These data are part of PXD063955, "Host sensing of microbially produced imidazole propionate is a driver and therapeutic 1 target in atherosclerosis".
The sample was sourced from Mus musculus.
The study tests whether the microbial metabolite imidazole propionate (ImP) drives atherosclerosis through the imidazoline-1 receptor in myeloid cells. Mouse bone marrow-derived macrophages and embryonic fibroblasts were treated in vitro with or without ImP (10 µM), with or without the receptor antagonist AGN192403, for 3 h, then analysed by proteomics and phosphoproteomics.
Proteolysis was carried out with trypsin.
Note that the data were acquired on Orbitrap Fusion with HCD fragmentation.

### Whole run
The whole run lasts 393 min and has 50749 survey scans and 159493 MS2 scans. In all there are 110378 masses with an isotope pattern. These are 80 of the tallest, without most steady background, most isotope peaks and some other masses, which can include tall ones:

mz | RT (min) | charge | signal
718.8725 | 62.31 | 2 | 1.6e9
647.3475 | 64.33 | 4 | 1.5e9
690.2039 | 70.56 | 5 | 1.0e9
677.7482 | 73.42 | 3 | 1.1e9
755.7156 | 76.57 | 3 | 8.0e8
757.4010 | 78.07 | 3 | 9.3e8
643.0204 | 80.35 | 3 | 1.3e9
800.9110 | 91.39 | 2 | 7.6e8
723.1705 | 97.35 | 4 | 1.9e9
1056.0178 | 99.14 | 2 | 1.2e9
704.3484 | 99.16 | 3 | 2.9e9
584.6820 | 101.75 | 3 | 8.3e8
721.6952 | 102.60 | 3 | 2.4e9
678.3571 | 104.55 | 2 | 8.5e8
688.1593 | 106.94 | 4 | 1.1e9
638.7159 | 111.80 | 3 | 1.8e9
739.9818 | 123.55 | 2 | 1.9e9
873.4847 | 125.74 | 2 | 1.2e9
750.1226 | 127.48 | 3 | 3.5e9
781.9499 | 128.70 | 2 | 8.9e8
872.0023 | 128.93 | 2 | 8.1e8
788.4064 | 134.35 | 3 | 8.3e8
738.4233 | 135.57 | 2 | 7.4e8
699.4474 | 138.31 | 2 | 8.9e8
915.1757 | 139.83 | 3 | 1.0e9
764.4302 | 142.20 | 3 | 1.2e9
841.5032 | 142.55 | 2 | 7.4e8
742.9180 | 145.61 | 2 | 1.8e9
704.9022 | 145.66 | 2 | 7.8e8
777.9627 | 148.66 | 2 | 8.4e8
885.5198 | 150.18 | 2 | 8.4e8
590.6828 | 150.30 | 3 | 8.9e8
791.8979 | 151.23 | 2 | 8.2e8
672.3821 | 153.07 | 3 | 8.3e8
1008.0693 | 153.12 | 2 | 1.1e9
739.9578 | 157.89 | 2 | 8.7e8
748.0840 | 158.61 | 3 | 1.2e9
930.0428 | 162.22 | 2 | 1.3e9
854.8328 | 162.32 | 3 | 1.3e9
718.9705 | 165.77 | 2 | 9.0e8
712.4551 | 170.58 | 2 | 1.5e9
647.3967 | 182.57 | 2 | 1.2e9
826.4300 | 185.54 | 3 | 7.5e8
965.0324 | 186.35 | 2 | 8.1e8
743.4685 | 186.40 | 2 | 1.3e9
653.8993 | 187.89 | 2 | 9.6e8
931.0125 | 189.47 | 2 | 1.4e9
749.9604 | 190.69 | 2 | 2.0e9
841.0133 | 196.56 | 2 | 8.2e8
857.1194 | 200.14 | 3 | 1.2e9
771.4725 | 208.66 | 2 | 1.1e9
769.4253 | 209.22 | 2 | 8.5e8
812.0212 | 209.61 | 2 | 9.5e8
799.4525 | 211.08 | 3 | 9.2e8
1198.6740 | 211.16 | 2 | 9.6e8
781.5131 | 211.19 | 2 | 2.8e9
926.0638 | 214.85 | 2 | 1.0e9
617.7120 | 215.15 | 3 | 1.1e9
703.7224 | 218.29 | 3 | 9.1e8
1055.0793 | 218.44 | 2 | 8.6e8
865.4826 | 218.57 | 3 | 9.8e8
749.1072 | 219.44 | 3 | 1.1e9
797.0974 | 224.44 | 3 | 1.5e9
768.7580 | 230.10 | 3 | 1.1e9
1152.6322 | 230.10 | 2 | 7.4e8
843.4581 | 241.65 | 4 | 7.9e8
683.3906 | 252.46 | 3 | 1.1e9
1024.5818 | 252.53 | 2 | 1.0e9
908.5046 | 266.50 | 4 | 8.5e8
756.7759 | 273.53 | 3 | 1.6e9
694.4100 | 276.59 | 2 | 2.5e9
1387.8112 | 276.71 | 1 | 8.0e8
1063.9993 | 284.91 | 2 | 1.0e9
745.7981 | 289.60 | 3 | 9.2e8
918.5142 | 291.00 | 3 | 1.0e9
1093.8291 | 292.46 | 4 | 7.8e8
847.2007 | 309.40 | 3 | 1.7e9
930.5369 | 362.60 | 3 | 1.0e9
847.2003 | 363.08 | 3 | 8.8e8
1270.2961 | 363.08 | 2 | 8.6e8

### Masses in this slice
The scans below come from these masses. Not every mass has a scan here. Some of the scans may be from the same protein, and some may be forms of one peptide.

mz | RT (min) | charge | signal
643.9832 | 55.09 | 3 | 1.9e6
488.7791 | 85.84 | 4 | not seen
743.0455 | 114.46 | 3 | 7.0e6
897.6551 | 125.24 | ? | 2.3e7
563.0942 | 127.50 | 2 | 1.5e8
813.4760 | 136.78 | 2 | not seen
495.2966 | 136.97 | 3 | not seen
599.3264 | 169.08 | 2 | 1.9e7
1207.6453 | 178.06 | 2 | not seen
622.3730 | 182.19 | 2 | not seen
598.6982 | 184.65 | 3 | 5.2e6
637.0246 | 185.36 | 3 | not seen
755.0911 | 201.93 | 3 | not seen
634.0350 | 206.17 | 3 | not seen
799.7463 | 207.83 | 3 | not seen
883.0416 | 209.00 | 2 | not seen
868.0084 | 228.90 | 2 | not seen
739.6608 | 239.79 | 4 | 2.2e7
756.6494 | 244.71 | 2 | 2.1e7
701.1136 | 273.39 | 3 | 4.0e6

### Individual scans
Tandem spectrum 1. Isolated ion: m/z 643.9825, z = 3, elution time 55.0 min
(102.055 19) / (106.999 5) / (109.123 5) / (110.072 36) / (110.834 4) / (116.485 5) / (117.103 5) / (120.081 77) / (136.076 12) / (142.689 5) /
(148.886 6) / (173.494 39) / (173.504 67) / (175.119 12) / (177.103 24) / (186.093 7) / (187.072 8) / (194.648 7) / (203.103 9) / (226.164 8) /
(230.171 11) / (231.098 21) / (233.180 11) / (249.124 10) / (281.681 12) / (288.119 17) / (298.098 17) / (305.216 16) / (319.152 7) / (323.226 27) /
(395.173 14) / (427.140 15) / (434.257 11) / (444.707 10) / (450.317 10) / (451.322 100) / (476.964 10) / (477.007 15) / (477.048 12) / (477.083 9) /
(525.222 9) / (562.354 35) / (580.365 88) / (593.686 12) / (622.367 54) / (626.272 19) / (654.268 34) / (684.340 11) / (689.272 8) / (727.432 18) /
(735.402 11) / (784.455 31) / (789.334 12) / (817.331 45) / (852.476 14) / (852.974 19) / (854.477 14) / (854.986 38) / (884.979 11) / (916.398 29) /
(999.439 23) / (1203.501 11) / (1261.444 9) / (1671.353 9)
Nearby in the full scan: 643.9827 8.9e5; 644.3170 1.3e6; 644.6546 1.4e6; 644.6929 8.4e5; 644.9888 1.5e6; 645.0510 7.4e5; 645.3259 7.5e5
Match: VQC[Carbamidomethyl]HEYVTEGFEK[TMTpro], 0.99
Source protein: Prostaglandin reductase 1 (Ptgr1, Q91YR9)
Labelled peaks:
- 451.322: y1 +K[TMTpro]
- 226.164: y1^2+
- 580.365: y2 +E
- 727.432: y3 +F
- 784.455: y4 +G
- 525.222: b4
- 654.268: b5 +E
- 817.331: b6 +Y
- 916.398: b7 +V
- 1203.501: b10 +TEG
- 562.354: y2-H2O
- 281.681: y2-H2O^2+
- 999.439: b8-H2O
- 626.272: a5
- 789.334: a6
- 187.072: EG internal
- 203.103: TE-CO internal
- 231.098: TE internal
- 288.119: TEG internal
- 298.098: C[Carbamidomethyl]H internal
- 427.140: C[Carbamidomethyl]HE internal
- 102.055: immonium E
- 110.072: immonium H
- 120.081: immonium F
- 136.076: immonium Y
- 305.216: intact tag

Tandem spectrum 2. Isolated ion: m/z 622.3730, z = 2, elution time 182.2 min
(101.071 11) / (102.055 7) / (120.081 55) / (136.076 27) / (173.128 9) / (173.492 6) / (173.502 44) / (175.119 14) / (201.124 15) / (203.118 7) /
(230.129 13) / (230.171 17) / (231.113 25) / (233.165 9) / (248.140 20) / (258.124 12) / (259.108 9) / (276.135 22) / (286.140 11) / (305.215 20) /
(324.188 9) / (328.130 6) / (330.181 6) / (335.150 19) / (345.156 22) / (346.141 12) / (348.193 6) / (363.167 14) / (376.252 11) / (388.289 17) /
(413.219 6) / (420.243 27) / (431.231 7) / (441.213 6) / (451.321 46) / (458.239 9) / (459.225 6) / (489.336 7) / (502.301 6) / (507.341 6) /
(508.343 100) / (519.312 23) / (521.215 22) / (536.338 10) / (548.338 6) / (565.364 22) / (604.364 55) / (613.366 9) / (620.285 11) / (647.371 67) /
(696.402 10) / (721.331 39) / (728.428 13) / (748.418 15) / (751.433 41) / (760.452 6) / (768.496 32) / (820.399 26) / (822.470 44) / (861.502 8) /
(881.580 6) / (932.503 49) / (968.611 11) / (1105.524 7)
Match: QFSLFLGK[TMTpro], 0.99
Source protein: Glutathione S-transferase Mu 5 (Gstm5, P48774)
Labelled peaks:
- 451.321: y1 +K[TMTpro]
- 508.343: y2 +G
- 768.496: y4 +FL
- 881.580: y5 +L
- 968.611: y6 +S
- 276.135: b2 +QF
- 363.167: b3 +S
- 258.124: b2-H2O
- 259.108: b2-NH3
- 345.156: b3-H2O
- 346.141: b3-NH3
- 458.239: b4-H2O
- 459.225: b4-NH3
- 101.071: a1
- 248.140: a2
- 613.366: p-H2O^2+
- 330.181: FSL-H2O internal
- 348.193: FSL internal
- 120.081: immonium F
- 305.215: intact tag

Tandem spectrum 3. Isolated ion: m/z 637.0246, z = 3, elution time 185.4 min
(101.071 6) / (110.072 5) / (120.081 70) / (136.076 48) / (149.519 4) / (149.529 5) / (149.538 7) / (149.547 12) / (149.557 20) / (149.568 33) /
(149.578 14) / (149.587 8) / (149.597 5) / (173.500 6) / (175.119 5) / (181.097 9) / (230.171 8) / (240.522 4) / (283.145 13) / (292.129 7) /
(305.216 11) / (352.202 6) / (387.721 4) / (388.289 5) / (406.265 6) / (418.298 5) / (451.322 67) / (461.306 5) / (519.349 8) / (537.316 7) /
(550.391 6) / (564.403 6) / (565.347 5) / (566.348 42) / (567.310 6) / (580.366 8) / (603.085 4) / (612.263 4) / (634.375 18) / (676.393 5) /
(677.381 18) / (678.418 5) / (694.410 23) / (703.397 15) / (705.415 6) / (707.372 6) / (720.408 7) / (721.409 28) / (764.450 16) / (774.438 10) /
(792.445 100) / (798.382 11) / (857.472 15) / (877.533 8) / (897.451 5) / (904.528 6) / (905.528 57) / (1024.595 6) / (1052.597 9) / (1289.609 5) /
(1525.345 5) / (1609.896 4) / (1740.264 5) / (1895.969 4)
Match: [TMTpro]-TLDSALFYQDK[TMTpro], 0.99
Source protein: Ubiquitin carboxyl-terminal hydrolase 24 (Usp24, B1AY13)
Labelled peaks:
- 451.322: y1 +K[TMTpro]
- 566.348: y2 +D
- 694.410: y3 +Q
- 857.472: y4 +Y
- 406.265: b1 +[TMTpro]-T
- 519.349: b2 +L
- 634.375: b3 +D
- 721.409: b4 +S
- 792.445: b5 +A
- 905.528: b6 +L
- 1052.597: b7 +F
- 676.393: y3-H2O
- 677.381: y3-NH3
- 703.397: b4-H2O
- 774.438: b5-H2O
- 764.450: a5
- 877.533: a6
- 292.129: YQ internal
- 101.071: immonium Q
- 120.081: immonium F
- 136.076: immonium Y
- 305.216: intact tag

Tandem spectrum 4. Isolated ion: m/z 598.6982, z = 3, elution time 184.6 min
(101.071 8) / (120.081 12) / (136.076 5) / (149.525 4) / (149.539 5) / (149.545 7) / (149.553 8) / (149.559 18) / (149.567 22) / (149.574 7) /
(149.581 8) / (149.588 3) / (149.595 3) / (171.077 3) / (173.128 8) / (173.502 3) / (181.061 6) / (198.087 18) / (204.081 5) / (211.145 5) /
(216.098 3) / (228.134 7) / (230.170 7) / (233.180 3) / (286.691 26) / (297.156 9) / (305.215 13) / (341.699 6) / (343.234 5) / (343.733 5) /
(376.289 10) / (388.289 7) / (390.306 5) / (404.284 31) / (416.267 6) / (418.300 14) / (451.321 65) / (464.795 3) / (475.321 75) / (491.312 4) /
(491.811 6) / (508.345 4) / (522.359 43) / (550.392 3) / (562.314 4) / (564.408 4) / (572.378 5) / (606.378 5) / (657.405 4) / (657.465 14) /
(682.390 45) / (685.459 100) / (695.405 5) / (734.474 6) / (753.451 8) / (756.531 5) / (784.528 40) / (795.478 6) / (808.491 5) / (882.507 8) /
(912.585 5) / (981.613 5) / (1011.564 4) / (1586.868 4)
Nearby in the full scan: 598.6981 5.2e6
Match: [TMTpro]-VAPLVQSLC[Carbamidomethyl]AK[TMTpro], 0.99
Source protein: Acyl-CoA (8-3)-desaturase (Fads1, Q920L1)
Labelled peaks:
- 451.321: y1 +K[TMTpro]
- 522.359: y2 +A
- 682.390: y3 +C[Carbamidomethyl]
- 341.699: y3^2+
- 795.478: y4 +L
- 882.507: y5 +S
- 404.284: b1 +[TMTpro]-V
- 475.321: b2 +A
- 572.378: b3 +P
- 685.459: b4 +L
- 784.528: b5 +V
- 912.585: b6 +Q
- 981.613: b7-H2O
- 376.289: a1
- 657.465: a4
- 756.531: a5
- 198.087: QS-H2O internal
- 211.145: PL internal
- 216.098: QS internal
- 228.134: VQ internal
- 101.071: immonium Q
- 305.215: intact tag

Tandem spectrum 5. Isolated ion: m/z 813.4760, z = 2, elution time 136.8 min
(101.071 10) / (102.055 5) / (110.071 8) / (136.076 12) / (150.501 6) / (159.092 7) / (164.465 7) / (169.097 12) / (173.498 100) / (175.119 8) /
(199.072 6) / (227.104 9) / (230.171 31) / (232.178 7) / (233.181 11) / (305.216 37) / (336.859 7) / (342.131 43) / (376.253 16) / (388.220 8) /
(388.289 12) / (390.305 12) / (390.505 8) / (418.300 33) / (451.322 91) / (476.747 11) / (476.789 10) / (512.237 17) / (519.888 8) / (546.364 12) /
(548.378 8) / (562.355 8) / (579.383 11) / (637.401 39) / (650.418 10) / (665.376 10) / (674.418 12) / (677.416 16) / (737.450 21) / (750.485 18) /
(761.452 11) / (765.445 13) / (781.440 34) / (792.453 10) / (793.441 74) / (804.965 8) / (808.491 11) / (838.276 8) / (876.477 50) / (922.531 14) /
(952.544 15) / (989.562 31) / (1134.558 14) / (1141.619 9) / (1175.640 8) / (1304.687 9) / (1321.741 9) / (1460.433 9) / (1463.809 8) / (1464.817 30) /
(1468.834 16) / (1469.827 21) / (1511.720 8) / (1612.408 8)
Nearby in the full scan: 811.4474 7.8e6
Match: [TMTpro]-LQQSDIWK[TMTpro], 0.99
Source protein: Heparan sulfate 2-O-sulfotransferase 1 (Hs2st1, Q8R3H7)
Labelled peaks:
- 451.322: y1 +K[TMTpro]
- 637.401: y2 +W
- 750.485: y3 +I
- 952.544: y5 +SD
- 418.300: b1 +[TMTpro]-L
- 546.364: b2 +Q
- 674.418: b3 +Q
- 761.452: b4 +S
- 876.477: b5 +D
- 989.562: b6 +I
- 1175.640: b7 +W
- 390.305: a1
- 804.965: p-NH3^2+
- 101.071: immonium Q
- 159.092: immonium W
- 305.216: intact tag

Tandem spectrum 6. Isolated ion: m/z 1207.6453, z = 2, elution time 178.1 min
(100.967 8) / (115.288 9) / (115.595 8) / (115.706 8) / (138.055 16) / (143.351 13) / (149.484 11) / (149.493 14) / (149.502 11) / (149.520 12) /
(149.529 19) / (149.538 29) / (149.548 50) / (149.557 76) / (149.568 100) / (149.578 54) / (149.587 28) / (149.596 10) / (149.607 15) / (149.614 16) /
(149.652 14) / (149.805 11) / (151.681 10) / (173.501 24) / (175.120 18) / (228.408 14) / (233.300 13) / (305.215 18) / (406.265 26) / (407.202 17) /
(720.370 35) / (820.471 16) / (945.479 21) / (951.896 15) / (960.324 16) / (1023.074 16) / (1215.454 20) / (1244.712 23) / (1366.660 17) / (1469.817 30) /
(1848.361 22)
Match: [TMTpro]-TGPC[Carbamidomethyl]PQGPAPEVVIYQQLR, 0.90
Source protein: Prostaglandin reductase 1 (Ptgr1, Q91YR9)
Labelled peaks:
- 175.120: y1 +R
- 820.471: y6
- 1244.712: y10
- 1469.817: y13 +GPA
- 406.265: b1 +[TMTpro]-T
- 720.370: b4 +GPC[Carbamidomethyl]
- 945.479: b6 +PQ
- 305.215: intact tag

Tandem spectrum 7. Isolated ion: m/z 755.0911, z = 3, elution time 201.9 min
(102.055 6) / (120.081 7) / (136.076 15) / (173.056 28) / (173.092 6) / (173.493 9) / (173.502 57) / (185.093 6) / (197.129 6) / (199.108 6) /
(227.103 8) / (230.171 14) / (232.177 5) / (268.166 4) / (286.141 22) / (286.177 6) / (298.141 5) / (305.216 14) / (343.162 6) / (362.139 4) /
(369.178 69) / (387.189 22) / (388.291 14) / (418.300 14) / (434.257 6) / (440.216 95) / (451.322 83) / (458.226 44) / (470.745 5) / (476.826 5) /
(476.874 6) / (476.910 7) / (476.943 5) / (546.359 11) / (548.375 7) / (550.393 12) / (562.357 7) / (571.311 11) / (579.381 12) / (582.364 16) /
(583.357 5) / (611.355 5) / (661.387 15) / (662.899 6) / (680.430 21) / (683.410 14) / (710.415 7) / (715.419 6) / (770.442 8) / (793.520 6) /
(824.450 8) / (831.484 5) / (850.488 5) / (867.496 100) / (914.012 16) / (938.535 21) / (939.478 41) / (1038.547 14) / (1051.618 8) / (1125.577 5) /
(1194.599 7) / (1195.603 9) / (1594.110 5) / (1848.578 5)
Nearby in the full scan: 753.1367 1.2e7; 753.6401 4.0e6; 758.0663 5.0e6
Match: [TMTpro]-LQDYDVSSVSALTQK[TMTpro] as its M+1 isotope, 0.99
Source protein: Meiosis regulator and mRNA stability factor 1 (Marf1, Q8BJ34)
Labelled peaks:
- 451.322: y1 +K[TMTpro]
- 579.381: y2 +Q
- 680.430: y3 +T
- 793.520: y4 +L
- 418.300: b1 +[TMTpro]-L
- 546.359: b2 +Q
- 661.387: b3 +D
- 824.450: b4 +Y
- 939.478: b5 +D
- 1038.547: b6 +V
- 1125.577: b7 +S
- 562.357: y2-NH3
- 1194.599: b8-H2O
- 268.166: ALT-H2O internal
- 286.177: ALT internal
- 136.076: immonium Y
- 305.216: intact tag
- 1195.603: b8-H2O isotope

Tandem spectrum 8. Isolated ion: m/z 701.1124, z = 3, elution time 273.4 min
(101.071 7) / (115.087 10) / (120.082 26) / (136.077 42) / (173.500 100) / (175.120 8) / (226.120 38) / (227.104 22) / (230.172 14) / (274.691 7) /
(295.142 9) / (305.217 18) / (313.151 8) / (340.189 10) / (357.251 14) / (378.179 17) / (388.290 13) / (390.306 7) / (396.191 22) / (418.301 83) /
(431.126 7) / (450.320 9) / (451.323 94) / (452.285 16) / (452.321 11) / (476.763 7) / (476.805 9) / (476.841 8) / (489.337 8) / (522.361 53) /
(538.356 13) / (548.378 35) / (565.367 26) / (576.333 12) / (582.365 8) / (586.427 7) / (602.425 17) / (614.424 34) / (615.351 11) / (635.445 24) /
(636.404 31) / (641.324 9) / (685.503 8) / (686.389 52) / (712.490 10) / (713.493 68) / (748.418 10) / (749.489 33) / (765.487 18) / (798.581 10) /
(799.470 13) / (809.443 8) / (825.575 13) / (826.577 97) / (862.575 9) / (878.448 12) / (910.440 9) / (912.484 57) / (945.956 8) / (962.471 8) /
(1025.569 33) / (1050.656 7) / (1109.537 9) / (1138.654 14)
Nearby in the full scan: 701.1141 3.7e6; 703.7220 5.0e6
Match: [TMTpro]-LPVVLPQSTLNLAK[TMTpro], 0.99
Source protein: Serine protease 23 (Prss23, Q9D6X6)
Labelled peaks:
- 451.323: y1 +K[TMTpro]
- 522.361: y2 +A
- 635.445: y3 +L
- 749.489: y4 +N
- 862.575: y5 +L
- 1050.656: y7 +ST
- 418.301: b1 +[TMTpro]-L
- 614.424: b3 +PV
- 713.493: b4 +V
- 826.577: b5 +L
- 390.306: a1
- 586.427: a3
- 685.503: a4
- 798.581: a5
- 295.142: PQS-H2O internal
- 313.151: PQS internal
- 101.071: immonium Q
- 305.217: intact tag

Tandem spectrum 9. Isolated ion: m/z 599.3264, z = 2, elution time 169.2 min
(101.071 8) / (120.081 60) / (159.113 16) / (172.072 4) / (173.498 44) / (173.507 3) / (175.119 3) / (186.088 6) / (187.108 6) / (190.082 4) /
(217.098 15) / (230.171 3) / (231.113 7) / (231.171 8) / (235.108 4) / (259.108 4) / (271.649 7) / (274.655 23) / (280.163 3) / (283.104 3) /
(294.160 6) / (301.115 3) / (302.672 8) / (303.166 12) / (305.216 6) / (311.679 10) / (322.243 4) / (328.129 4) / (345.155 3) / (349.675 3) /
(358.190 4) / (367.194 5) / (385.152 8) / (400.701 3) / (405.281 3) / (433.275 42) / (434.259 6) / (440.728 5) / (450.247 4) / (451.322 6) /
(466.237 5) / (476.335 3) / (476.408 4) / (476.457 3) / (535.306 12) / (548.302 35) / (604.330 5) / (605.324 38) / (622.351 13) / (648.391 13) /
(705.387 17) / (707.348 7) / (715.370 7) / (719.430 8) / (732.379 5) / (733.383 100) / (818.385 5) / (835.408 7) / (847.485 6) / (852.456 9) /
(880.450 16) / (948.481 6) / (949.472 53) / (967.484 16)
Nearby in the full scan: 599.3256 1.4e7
Match: not identified

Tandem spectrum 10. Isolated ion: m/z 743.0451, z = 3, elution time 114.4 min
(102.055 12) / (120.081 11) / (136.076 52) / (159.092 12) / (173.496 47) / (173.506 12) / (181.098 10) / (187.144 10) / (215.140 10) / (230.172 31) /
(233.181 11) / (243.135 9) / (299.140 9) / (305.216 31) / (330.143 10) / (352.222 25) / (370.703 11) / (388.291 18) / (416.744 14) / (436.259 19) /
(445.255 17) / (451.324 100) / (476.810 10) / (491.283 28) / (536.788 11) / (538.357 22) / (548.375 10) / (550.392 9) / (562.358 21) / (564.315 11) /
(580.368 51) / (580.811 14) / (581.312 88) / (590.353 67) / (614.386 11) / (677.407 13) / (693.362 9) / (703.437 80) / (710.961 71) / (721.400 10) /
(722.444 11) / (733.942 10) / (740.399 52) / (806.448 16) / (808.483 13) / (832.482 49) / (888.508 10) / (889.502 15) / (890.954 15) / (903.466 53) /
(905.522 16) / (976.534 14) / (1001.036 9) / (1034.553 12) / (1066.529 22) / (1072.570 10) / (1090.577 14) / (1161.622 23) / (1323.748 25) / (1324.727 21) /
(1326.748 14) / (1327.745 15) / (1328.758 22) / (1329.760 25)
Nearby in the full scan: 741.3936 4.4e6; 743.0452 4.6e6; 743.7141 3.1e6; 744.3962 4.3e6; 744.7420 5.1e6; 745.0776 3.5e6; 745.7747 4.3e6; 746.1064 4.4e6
Match: [TMTpro]-GEVLEGSNAYYC[Carbamidomethyl]EK[TMTpro], 0.99
Source protein: Ubiquitin carboxyl-terminal hydrolase 24 (Usp24, B1AY13)
Labelled peaks:
- 451.324: y1 +K[TMTpro]
- 580.368: y2 +E
- 740.399: y3 +C[Carbamidomethyl]
- 370.703: y3^2+
- 903.466: y4 +Y
- 1066.529: y5 +Y
- 491.283: b2 +[TMTpro]-GE
- 590.353: b3 +V
- 703.437: b4 +L
- 832.482: b5 +E
- 889.502: b6 +G
- 976.534: b7 +S
- 1090.577: b8 +N
- 1161.622: b9 +A
- 1072.570: b8-H2O
- 562.358: a3
- 215.140: LE-CO internal
- 243.135: LE internal
- 330.143: GSNA internal
- 102.055: immonium E
- 136.076: immonium Y
- 305.216: intact tag

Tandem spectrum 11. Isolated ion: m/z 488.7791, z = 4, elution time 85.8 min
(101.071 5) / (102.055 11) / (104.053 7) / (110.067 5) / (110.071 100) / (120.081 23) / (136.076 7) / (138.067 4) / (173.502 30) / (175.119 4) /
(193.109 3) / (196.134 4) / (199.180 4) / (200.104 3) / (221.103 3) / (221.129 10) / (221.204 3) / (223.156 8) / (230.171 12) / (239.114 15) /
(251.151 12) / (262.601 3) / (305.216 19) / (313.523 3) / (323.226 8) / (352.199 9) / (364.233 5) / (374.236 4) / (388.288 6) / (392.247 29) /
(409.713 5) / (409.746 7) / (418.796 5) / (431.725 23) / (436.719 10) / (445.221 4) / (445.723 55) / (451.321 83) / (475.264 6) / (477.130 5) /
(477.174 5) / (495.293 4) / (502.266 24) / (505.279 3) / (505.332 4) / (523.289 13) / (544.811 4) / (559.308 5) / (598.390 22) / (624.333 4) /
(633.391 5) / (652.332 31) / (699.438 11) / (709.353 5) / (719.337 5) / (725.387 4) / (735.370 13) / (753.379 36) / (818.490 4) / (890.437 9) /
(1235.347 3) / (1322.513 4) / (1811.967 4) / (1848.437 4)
Match: [TMTpro]-SMETHIIHTFK[TMTpro], 0.99
Source protein: Riboflavin kinase (Rfk, Q8CFV9)
Labelled peaks:
- 451.321: y1 +K[TMTpro]
- 598.390: y2 +F
- 699.438: y3 +T
- 392.247: b1 +[TMTpro]-S
- 523.289: b2 +M
- 652.332: b3 +E
- 753.379: b4 +T
- 890.437: b5 +H
- 445.723: b5^2+
- 502.266: b6^2+ +I
- 818.490: y4-H2O
- 409.746: y4-H2O^2+
- 505.279: b2-H2O
- 735.370: b4-H2O
- 436.719: b5-H2O^2+
- 495.293: a2
- 624.333: a3
- 725.387: a4
- 221.103: TH-H2O internal
- 223.156: HI-CO internal
- 239.114: TH internal
- 251.151: HI internal
- 352.199: THI internal
- 364.233: HII internal
- 102.055: immonium E
- 104.053: immonium M
- 110.071: immonium H
- 120.081: immonium F
- 305.216: intact tag

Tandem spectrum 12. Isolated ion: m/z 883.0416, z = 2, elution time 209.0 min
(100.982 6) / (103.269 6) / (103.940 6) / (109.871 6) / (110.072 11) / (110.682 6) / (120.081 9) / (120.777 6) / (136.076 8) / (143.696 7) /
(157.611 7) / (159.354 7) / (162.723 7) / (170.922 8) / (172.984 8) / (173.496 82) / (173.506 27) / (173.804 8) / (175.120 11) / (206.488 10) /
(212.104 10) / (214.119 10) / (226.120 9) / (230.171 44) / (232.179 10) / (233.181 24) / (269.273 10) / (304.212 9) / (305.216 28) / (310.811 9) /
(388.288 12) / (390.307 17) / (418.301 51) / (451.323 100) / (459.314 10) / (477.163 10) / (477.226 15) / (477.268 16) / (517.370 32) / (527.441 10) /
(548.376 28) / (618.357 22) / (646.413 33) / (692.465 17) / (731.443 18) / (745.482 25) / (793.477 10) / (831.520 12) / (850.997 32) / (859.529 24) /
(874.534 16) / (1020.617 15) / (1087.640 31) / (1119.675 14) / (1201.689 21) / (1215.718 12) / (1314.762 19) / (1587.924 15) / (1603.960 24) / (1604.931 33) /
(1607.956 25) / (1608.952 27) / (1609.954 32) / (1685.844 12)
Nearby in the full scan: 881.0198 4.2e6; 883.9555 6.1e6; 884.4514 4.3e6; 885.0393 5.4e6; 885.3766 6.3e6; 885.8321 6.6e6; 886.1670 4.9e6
Match: [TMTpro]-LDLVGSSQPIK[TMTpro], 0.45
Source protein: Ubiquitin carboxyl-terminal hydrolase 24 (Usp24, B1AY13), if the peptide is right
Labelled peaks:
- 451.323: y1 +K[TMTpro]
- 1020.617: y7
- 1119.675: y8 +V
- 418.301: b1 +[TMTpro]-L
- 646.413: b3 +DL
- 745.482: b4 +V
- 1201.689: b9
- 1314.762: b10 +I
- 859.529: y5-NH3
- 390.307: a1
- 874.534: p-NH3^2+
- 305.216: intact tag

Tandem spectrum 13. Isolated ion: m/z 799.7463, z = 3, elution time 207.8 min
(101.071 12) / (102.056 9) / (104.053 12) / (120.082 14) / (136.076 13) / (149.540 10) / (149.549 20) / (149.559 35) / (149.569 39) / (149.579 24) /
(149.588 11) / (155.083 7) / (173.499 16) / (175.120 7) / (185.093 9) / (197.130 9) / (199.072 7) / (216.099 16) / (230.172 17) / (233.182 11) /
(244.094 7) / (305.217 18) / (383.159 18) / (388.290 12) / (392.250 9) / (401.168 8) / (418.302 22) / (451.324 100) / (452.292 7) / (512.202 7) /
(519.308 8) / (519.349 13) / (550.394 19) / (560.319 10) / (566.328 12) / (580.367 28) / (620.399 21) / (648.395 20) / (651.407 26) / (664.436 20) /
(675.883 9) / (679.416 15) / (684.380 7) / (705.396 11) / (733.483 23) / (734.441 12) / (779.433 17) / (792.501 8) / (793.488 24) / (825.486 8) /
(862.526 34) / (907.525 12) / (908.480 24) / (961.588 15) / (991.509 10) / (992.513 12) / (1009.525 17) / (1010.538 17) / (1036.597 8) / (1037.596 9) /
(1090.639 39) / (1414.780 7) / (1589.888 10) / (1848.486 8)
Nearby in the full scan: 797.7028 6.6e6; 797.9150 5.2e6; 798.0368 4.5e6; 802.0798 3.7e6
Match: unknown

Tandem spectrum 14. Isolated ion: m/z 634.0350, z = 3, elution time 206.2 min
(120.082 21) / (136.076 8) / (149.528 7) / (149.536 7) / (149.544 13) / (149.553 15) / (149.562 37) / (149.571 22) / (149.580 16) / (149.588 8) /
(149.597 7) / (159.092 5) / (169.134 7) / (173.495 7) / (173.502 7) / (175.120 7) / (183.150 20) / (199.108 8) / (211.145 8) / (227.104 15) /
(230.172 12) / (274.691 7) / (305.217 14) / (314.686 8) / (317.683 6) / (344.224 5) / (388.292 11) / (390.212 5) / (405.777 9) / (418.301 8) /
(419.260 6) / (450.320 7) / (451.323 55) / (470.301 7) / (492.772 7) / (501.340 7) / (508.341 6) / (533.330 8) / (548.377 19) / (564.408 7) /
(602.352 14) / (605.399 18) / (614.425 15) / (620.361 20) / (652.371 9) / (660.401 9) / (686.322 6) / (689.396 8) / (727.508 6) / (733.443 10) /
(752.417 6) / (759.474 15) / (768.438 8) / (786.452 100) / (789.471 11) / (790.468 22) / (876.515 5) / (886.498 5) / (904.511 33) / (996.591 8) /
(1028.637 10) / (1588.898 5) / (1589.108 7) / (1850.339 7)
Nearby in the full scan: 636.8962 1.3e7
Match: [TMTpro]-DLSIGNPIPTVVSGAR, 0.98
Source protein: Isoform 3 of SR-related and CTD-associated factor 4 (Scaf4, Q7TSH6-3)
Labelled peaks:
- 175.120: y1 +R
- 390.212: y4 +SGA
- 689.396: y7 +TVV
- 786.452: y8 +P
- 996.591: y10 +PI
- 533.330: b2 +[TMTpro]-DL
- 620.361: b3 +S
- 733.443: b4 +I
- 790.468: b5 +G
- 904.511: b6 +N
- 768.438: y8-H2O
- 602.352: b3-H2O
- 886.498: b6-H2O
- 876.515: a6
- 305.217: intact tag

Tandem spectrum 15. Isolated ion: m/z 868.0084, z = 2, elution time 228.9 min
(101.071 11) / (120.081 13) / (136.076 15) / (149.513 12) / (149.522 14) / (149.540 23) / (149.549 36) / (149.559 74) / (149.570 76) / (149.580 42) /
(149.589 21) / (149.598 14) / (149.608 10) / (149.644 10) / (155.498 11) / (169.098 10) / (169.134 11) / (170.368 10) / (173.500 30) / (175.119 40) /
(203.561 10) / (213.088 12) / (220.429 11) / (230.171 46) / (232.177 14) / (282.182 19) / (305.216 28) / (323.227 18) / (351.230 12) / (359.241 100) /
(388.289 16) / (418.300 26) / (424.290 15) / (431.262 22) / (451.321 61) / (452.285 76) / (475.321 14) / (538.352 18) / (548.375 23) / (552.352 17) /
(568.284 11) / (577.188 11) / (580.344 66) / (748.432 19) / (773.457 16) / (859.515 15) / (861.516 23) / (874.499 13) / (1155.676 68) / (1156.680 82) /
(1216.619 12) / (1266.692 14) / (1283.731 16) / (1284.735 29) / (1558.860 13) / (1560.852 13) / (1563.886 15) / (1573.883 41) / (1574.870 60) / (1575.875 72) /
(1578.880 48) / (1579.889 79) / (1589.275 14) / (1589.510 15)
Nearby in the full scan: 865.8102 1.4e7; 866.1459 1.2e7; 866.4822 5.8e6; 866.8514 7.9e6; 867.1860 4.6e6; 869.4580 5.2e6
Match: [TMTpro]-FQPALVTTVDALR, 0.99
Source protein: Ubiquitin carboxyl-terminal hydrolase 24 (Usp24, B1AY13)
Labelled peaks:
- 175.119: y1 +R
- 359.241: y3 +AL
- 874.499: y8
- 1155.676: y11 +PAL
- 1283.731: y12 +Q
- 452.285: b1 +[TMTpro]-F
- 580.344: b2 +Q
- 748.432: b4 +PA
- 861.516: b5 +L
- 1266.692: y12-NH3
- 424.290: a1
- 552.352: a2
- 282.182: PAL internal
- 101.071: immonium Q
- 120.081: immonium F
- 305.216: intact tag
- 1156.680: y11 isotope

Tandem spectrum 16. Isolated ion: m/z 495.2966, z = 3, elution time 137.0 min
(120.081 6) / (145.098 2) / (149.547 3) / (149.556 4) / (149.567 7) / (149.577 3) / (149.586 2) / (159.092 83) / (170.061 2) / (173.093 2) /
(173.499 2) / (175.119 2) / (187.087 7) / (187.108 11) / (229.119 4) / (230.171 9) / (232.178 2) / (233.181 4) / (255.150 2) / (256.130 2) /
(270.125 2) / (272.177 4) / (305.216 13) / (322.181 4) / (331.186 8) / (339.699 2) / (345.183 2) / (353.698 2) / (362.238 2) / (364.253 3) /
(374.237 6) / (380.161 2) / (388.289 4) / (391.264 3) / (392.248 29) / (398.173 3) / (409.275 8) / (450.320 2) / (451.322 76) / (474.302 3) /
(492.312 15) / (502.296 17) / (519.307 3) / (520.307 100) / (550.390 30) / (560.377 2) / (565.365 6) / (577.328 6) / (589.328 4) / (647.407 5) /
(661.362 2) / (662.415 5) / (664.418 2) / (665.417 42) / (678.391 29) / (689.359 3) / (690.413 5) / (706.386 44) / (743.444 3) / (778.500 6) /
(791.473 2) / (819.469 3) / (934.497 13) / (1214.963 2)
Match: [TMTpro]-SQWLDVK[TMTpro], 0.99
Source protein: Glutathione S-transferase Mu 5 (Gstm5, P48774)
Labelled peaks:
- 451.322: y1 +K[TMTpro]
- 550.390: y2 +V
- 665.417: y3 +D
- 778.500: y4 +L
- 392.248: b1 +[TMTpro]-S
- 520.307: b2 +Q
- 706.386: b3 +W
- 819.469: b4 +L
- 934.497: b5 +D
- 647.407: y3-H2O
- 502.296: b2-H2O
- 689.359: b3-NH3
- 364.253: a1
- 492.312: a2
- 678.391: a3
- 791.473: a4
- 229.119: LD internal
- 159.092: immonium W
- 305.216: intact tag

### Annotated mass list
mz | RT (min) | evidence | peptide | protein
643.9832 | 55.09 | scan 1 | VQC[Carbamidomethyl]HEYVTEGFEK[TMTpro] | Ptgr1
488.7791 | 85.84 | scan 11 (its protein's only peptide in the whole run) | [TMTpro]-SMETHIIHTFK[TMTpro] | Rfk (rests on one peptide)
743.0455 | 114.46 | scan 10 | [TMTpro]-GEVLEGSNAYYC[Carbamidomethyl]EK[TMTpro] | Usp24
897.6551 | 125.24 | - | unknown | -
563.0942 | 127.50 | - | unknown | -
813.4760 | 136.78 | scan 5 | [TMTpro]-LQQSDIWK[TMTpro] | Hs2st1
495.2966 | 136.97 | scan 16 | [TMTpro]-SQWLDVK[TMTpro] | Gstm5
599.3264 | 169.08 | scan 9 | unknown | -
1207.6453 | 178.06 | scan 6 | [TMTpro]-TGPC[Carbamidomethyl]PQGPAPEVVIYQQLR | Ptgr1
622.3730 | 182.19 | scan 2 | QFSLFLGK[TMTpro] | Gstm5
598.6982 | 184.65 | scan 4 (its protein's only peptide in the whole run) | [TMTpro]-VAPLVQSLC[Carbamidomethyl]AK[TMTpro] | Fads1 (rests on one peptide)
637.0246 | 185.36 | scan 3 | [TMTpro]-TLDSALFYQDK[TMTpro] | Usp24
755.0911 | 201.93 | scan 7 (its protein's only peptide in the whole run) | [TMTpro]-LQDYDVSSVSALTQK[TMTpro] as its M+1 isotope | Marf1 (rests on one peptide)
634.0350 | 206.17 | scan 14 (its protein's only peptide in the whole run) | [TMTpro]-DLSIGNPIPTVVSGAR | Scaf4 (rests on one peptide)
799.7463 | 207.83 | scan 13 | unknown | -
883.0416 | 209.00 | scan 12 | [TMTpro]-LDLVGSSQPIK[TMTpro] (only a guess) | Usp24, if the peptide is right
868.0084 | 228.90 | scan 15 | [TMTpro]-FQPALVTTVDALR | Usp24
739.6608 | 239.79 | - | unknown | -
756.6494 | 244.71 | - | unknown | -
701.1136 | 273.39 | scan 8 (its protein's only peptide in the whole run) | [TMTpro]-LPVVLPQSTLNLAK[TMTpro] | Prss23 (rests on one peptide)

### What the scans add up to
- Scans 1 and 6: 2 peptides of Prostaglandin reductase 1 (Ptgr1, Q91YR9). These scans cover residues 248-266 and 296-308 of its 329 residues.
- Scans 2 and 16: 2 peptides of Glutathione S-transferase Mu 5 (Gstm5, P48774). These scans cover residues 47-53 and 140-147 of its 224 residues.
- Scans 3, 10 and 15: 3 peptides of Ubiquitin carboxyl-terminal hydrolase 24 (Usp24, B1AY13). These scans cover residues 372-384, 1845-1858 and 2242-2252 of its 2617 residues. Scan 12 may belong here too.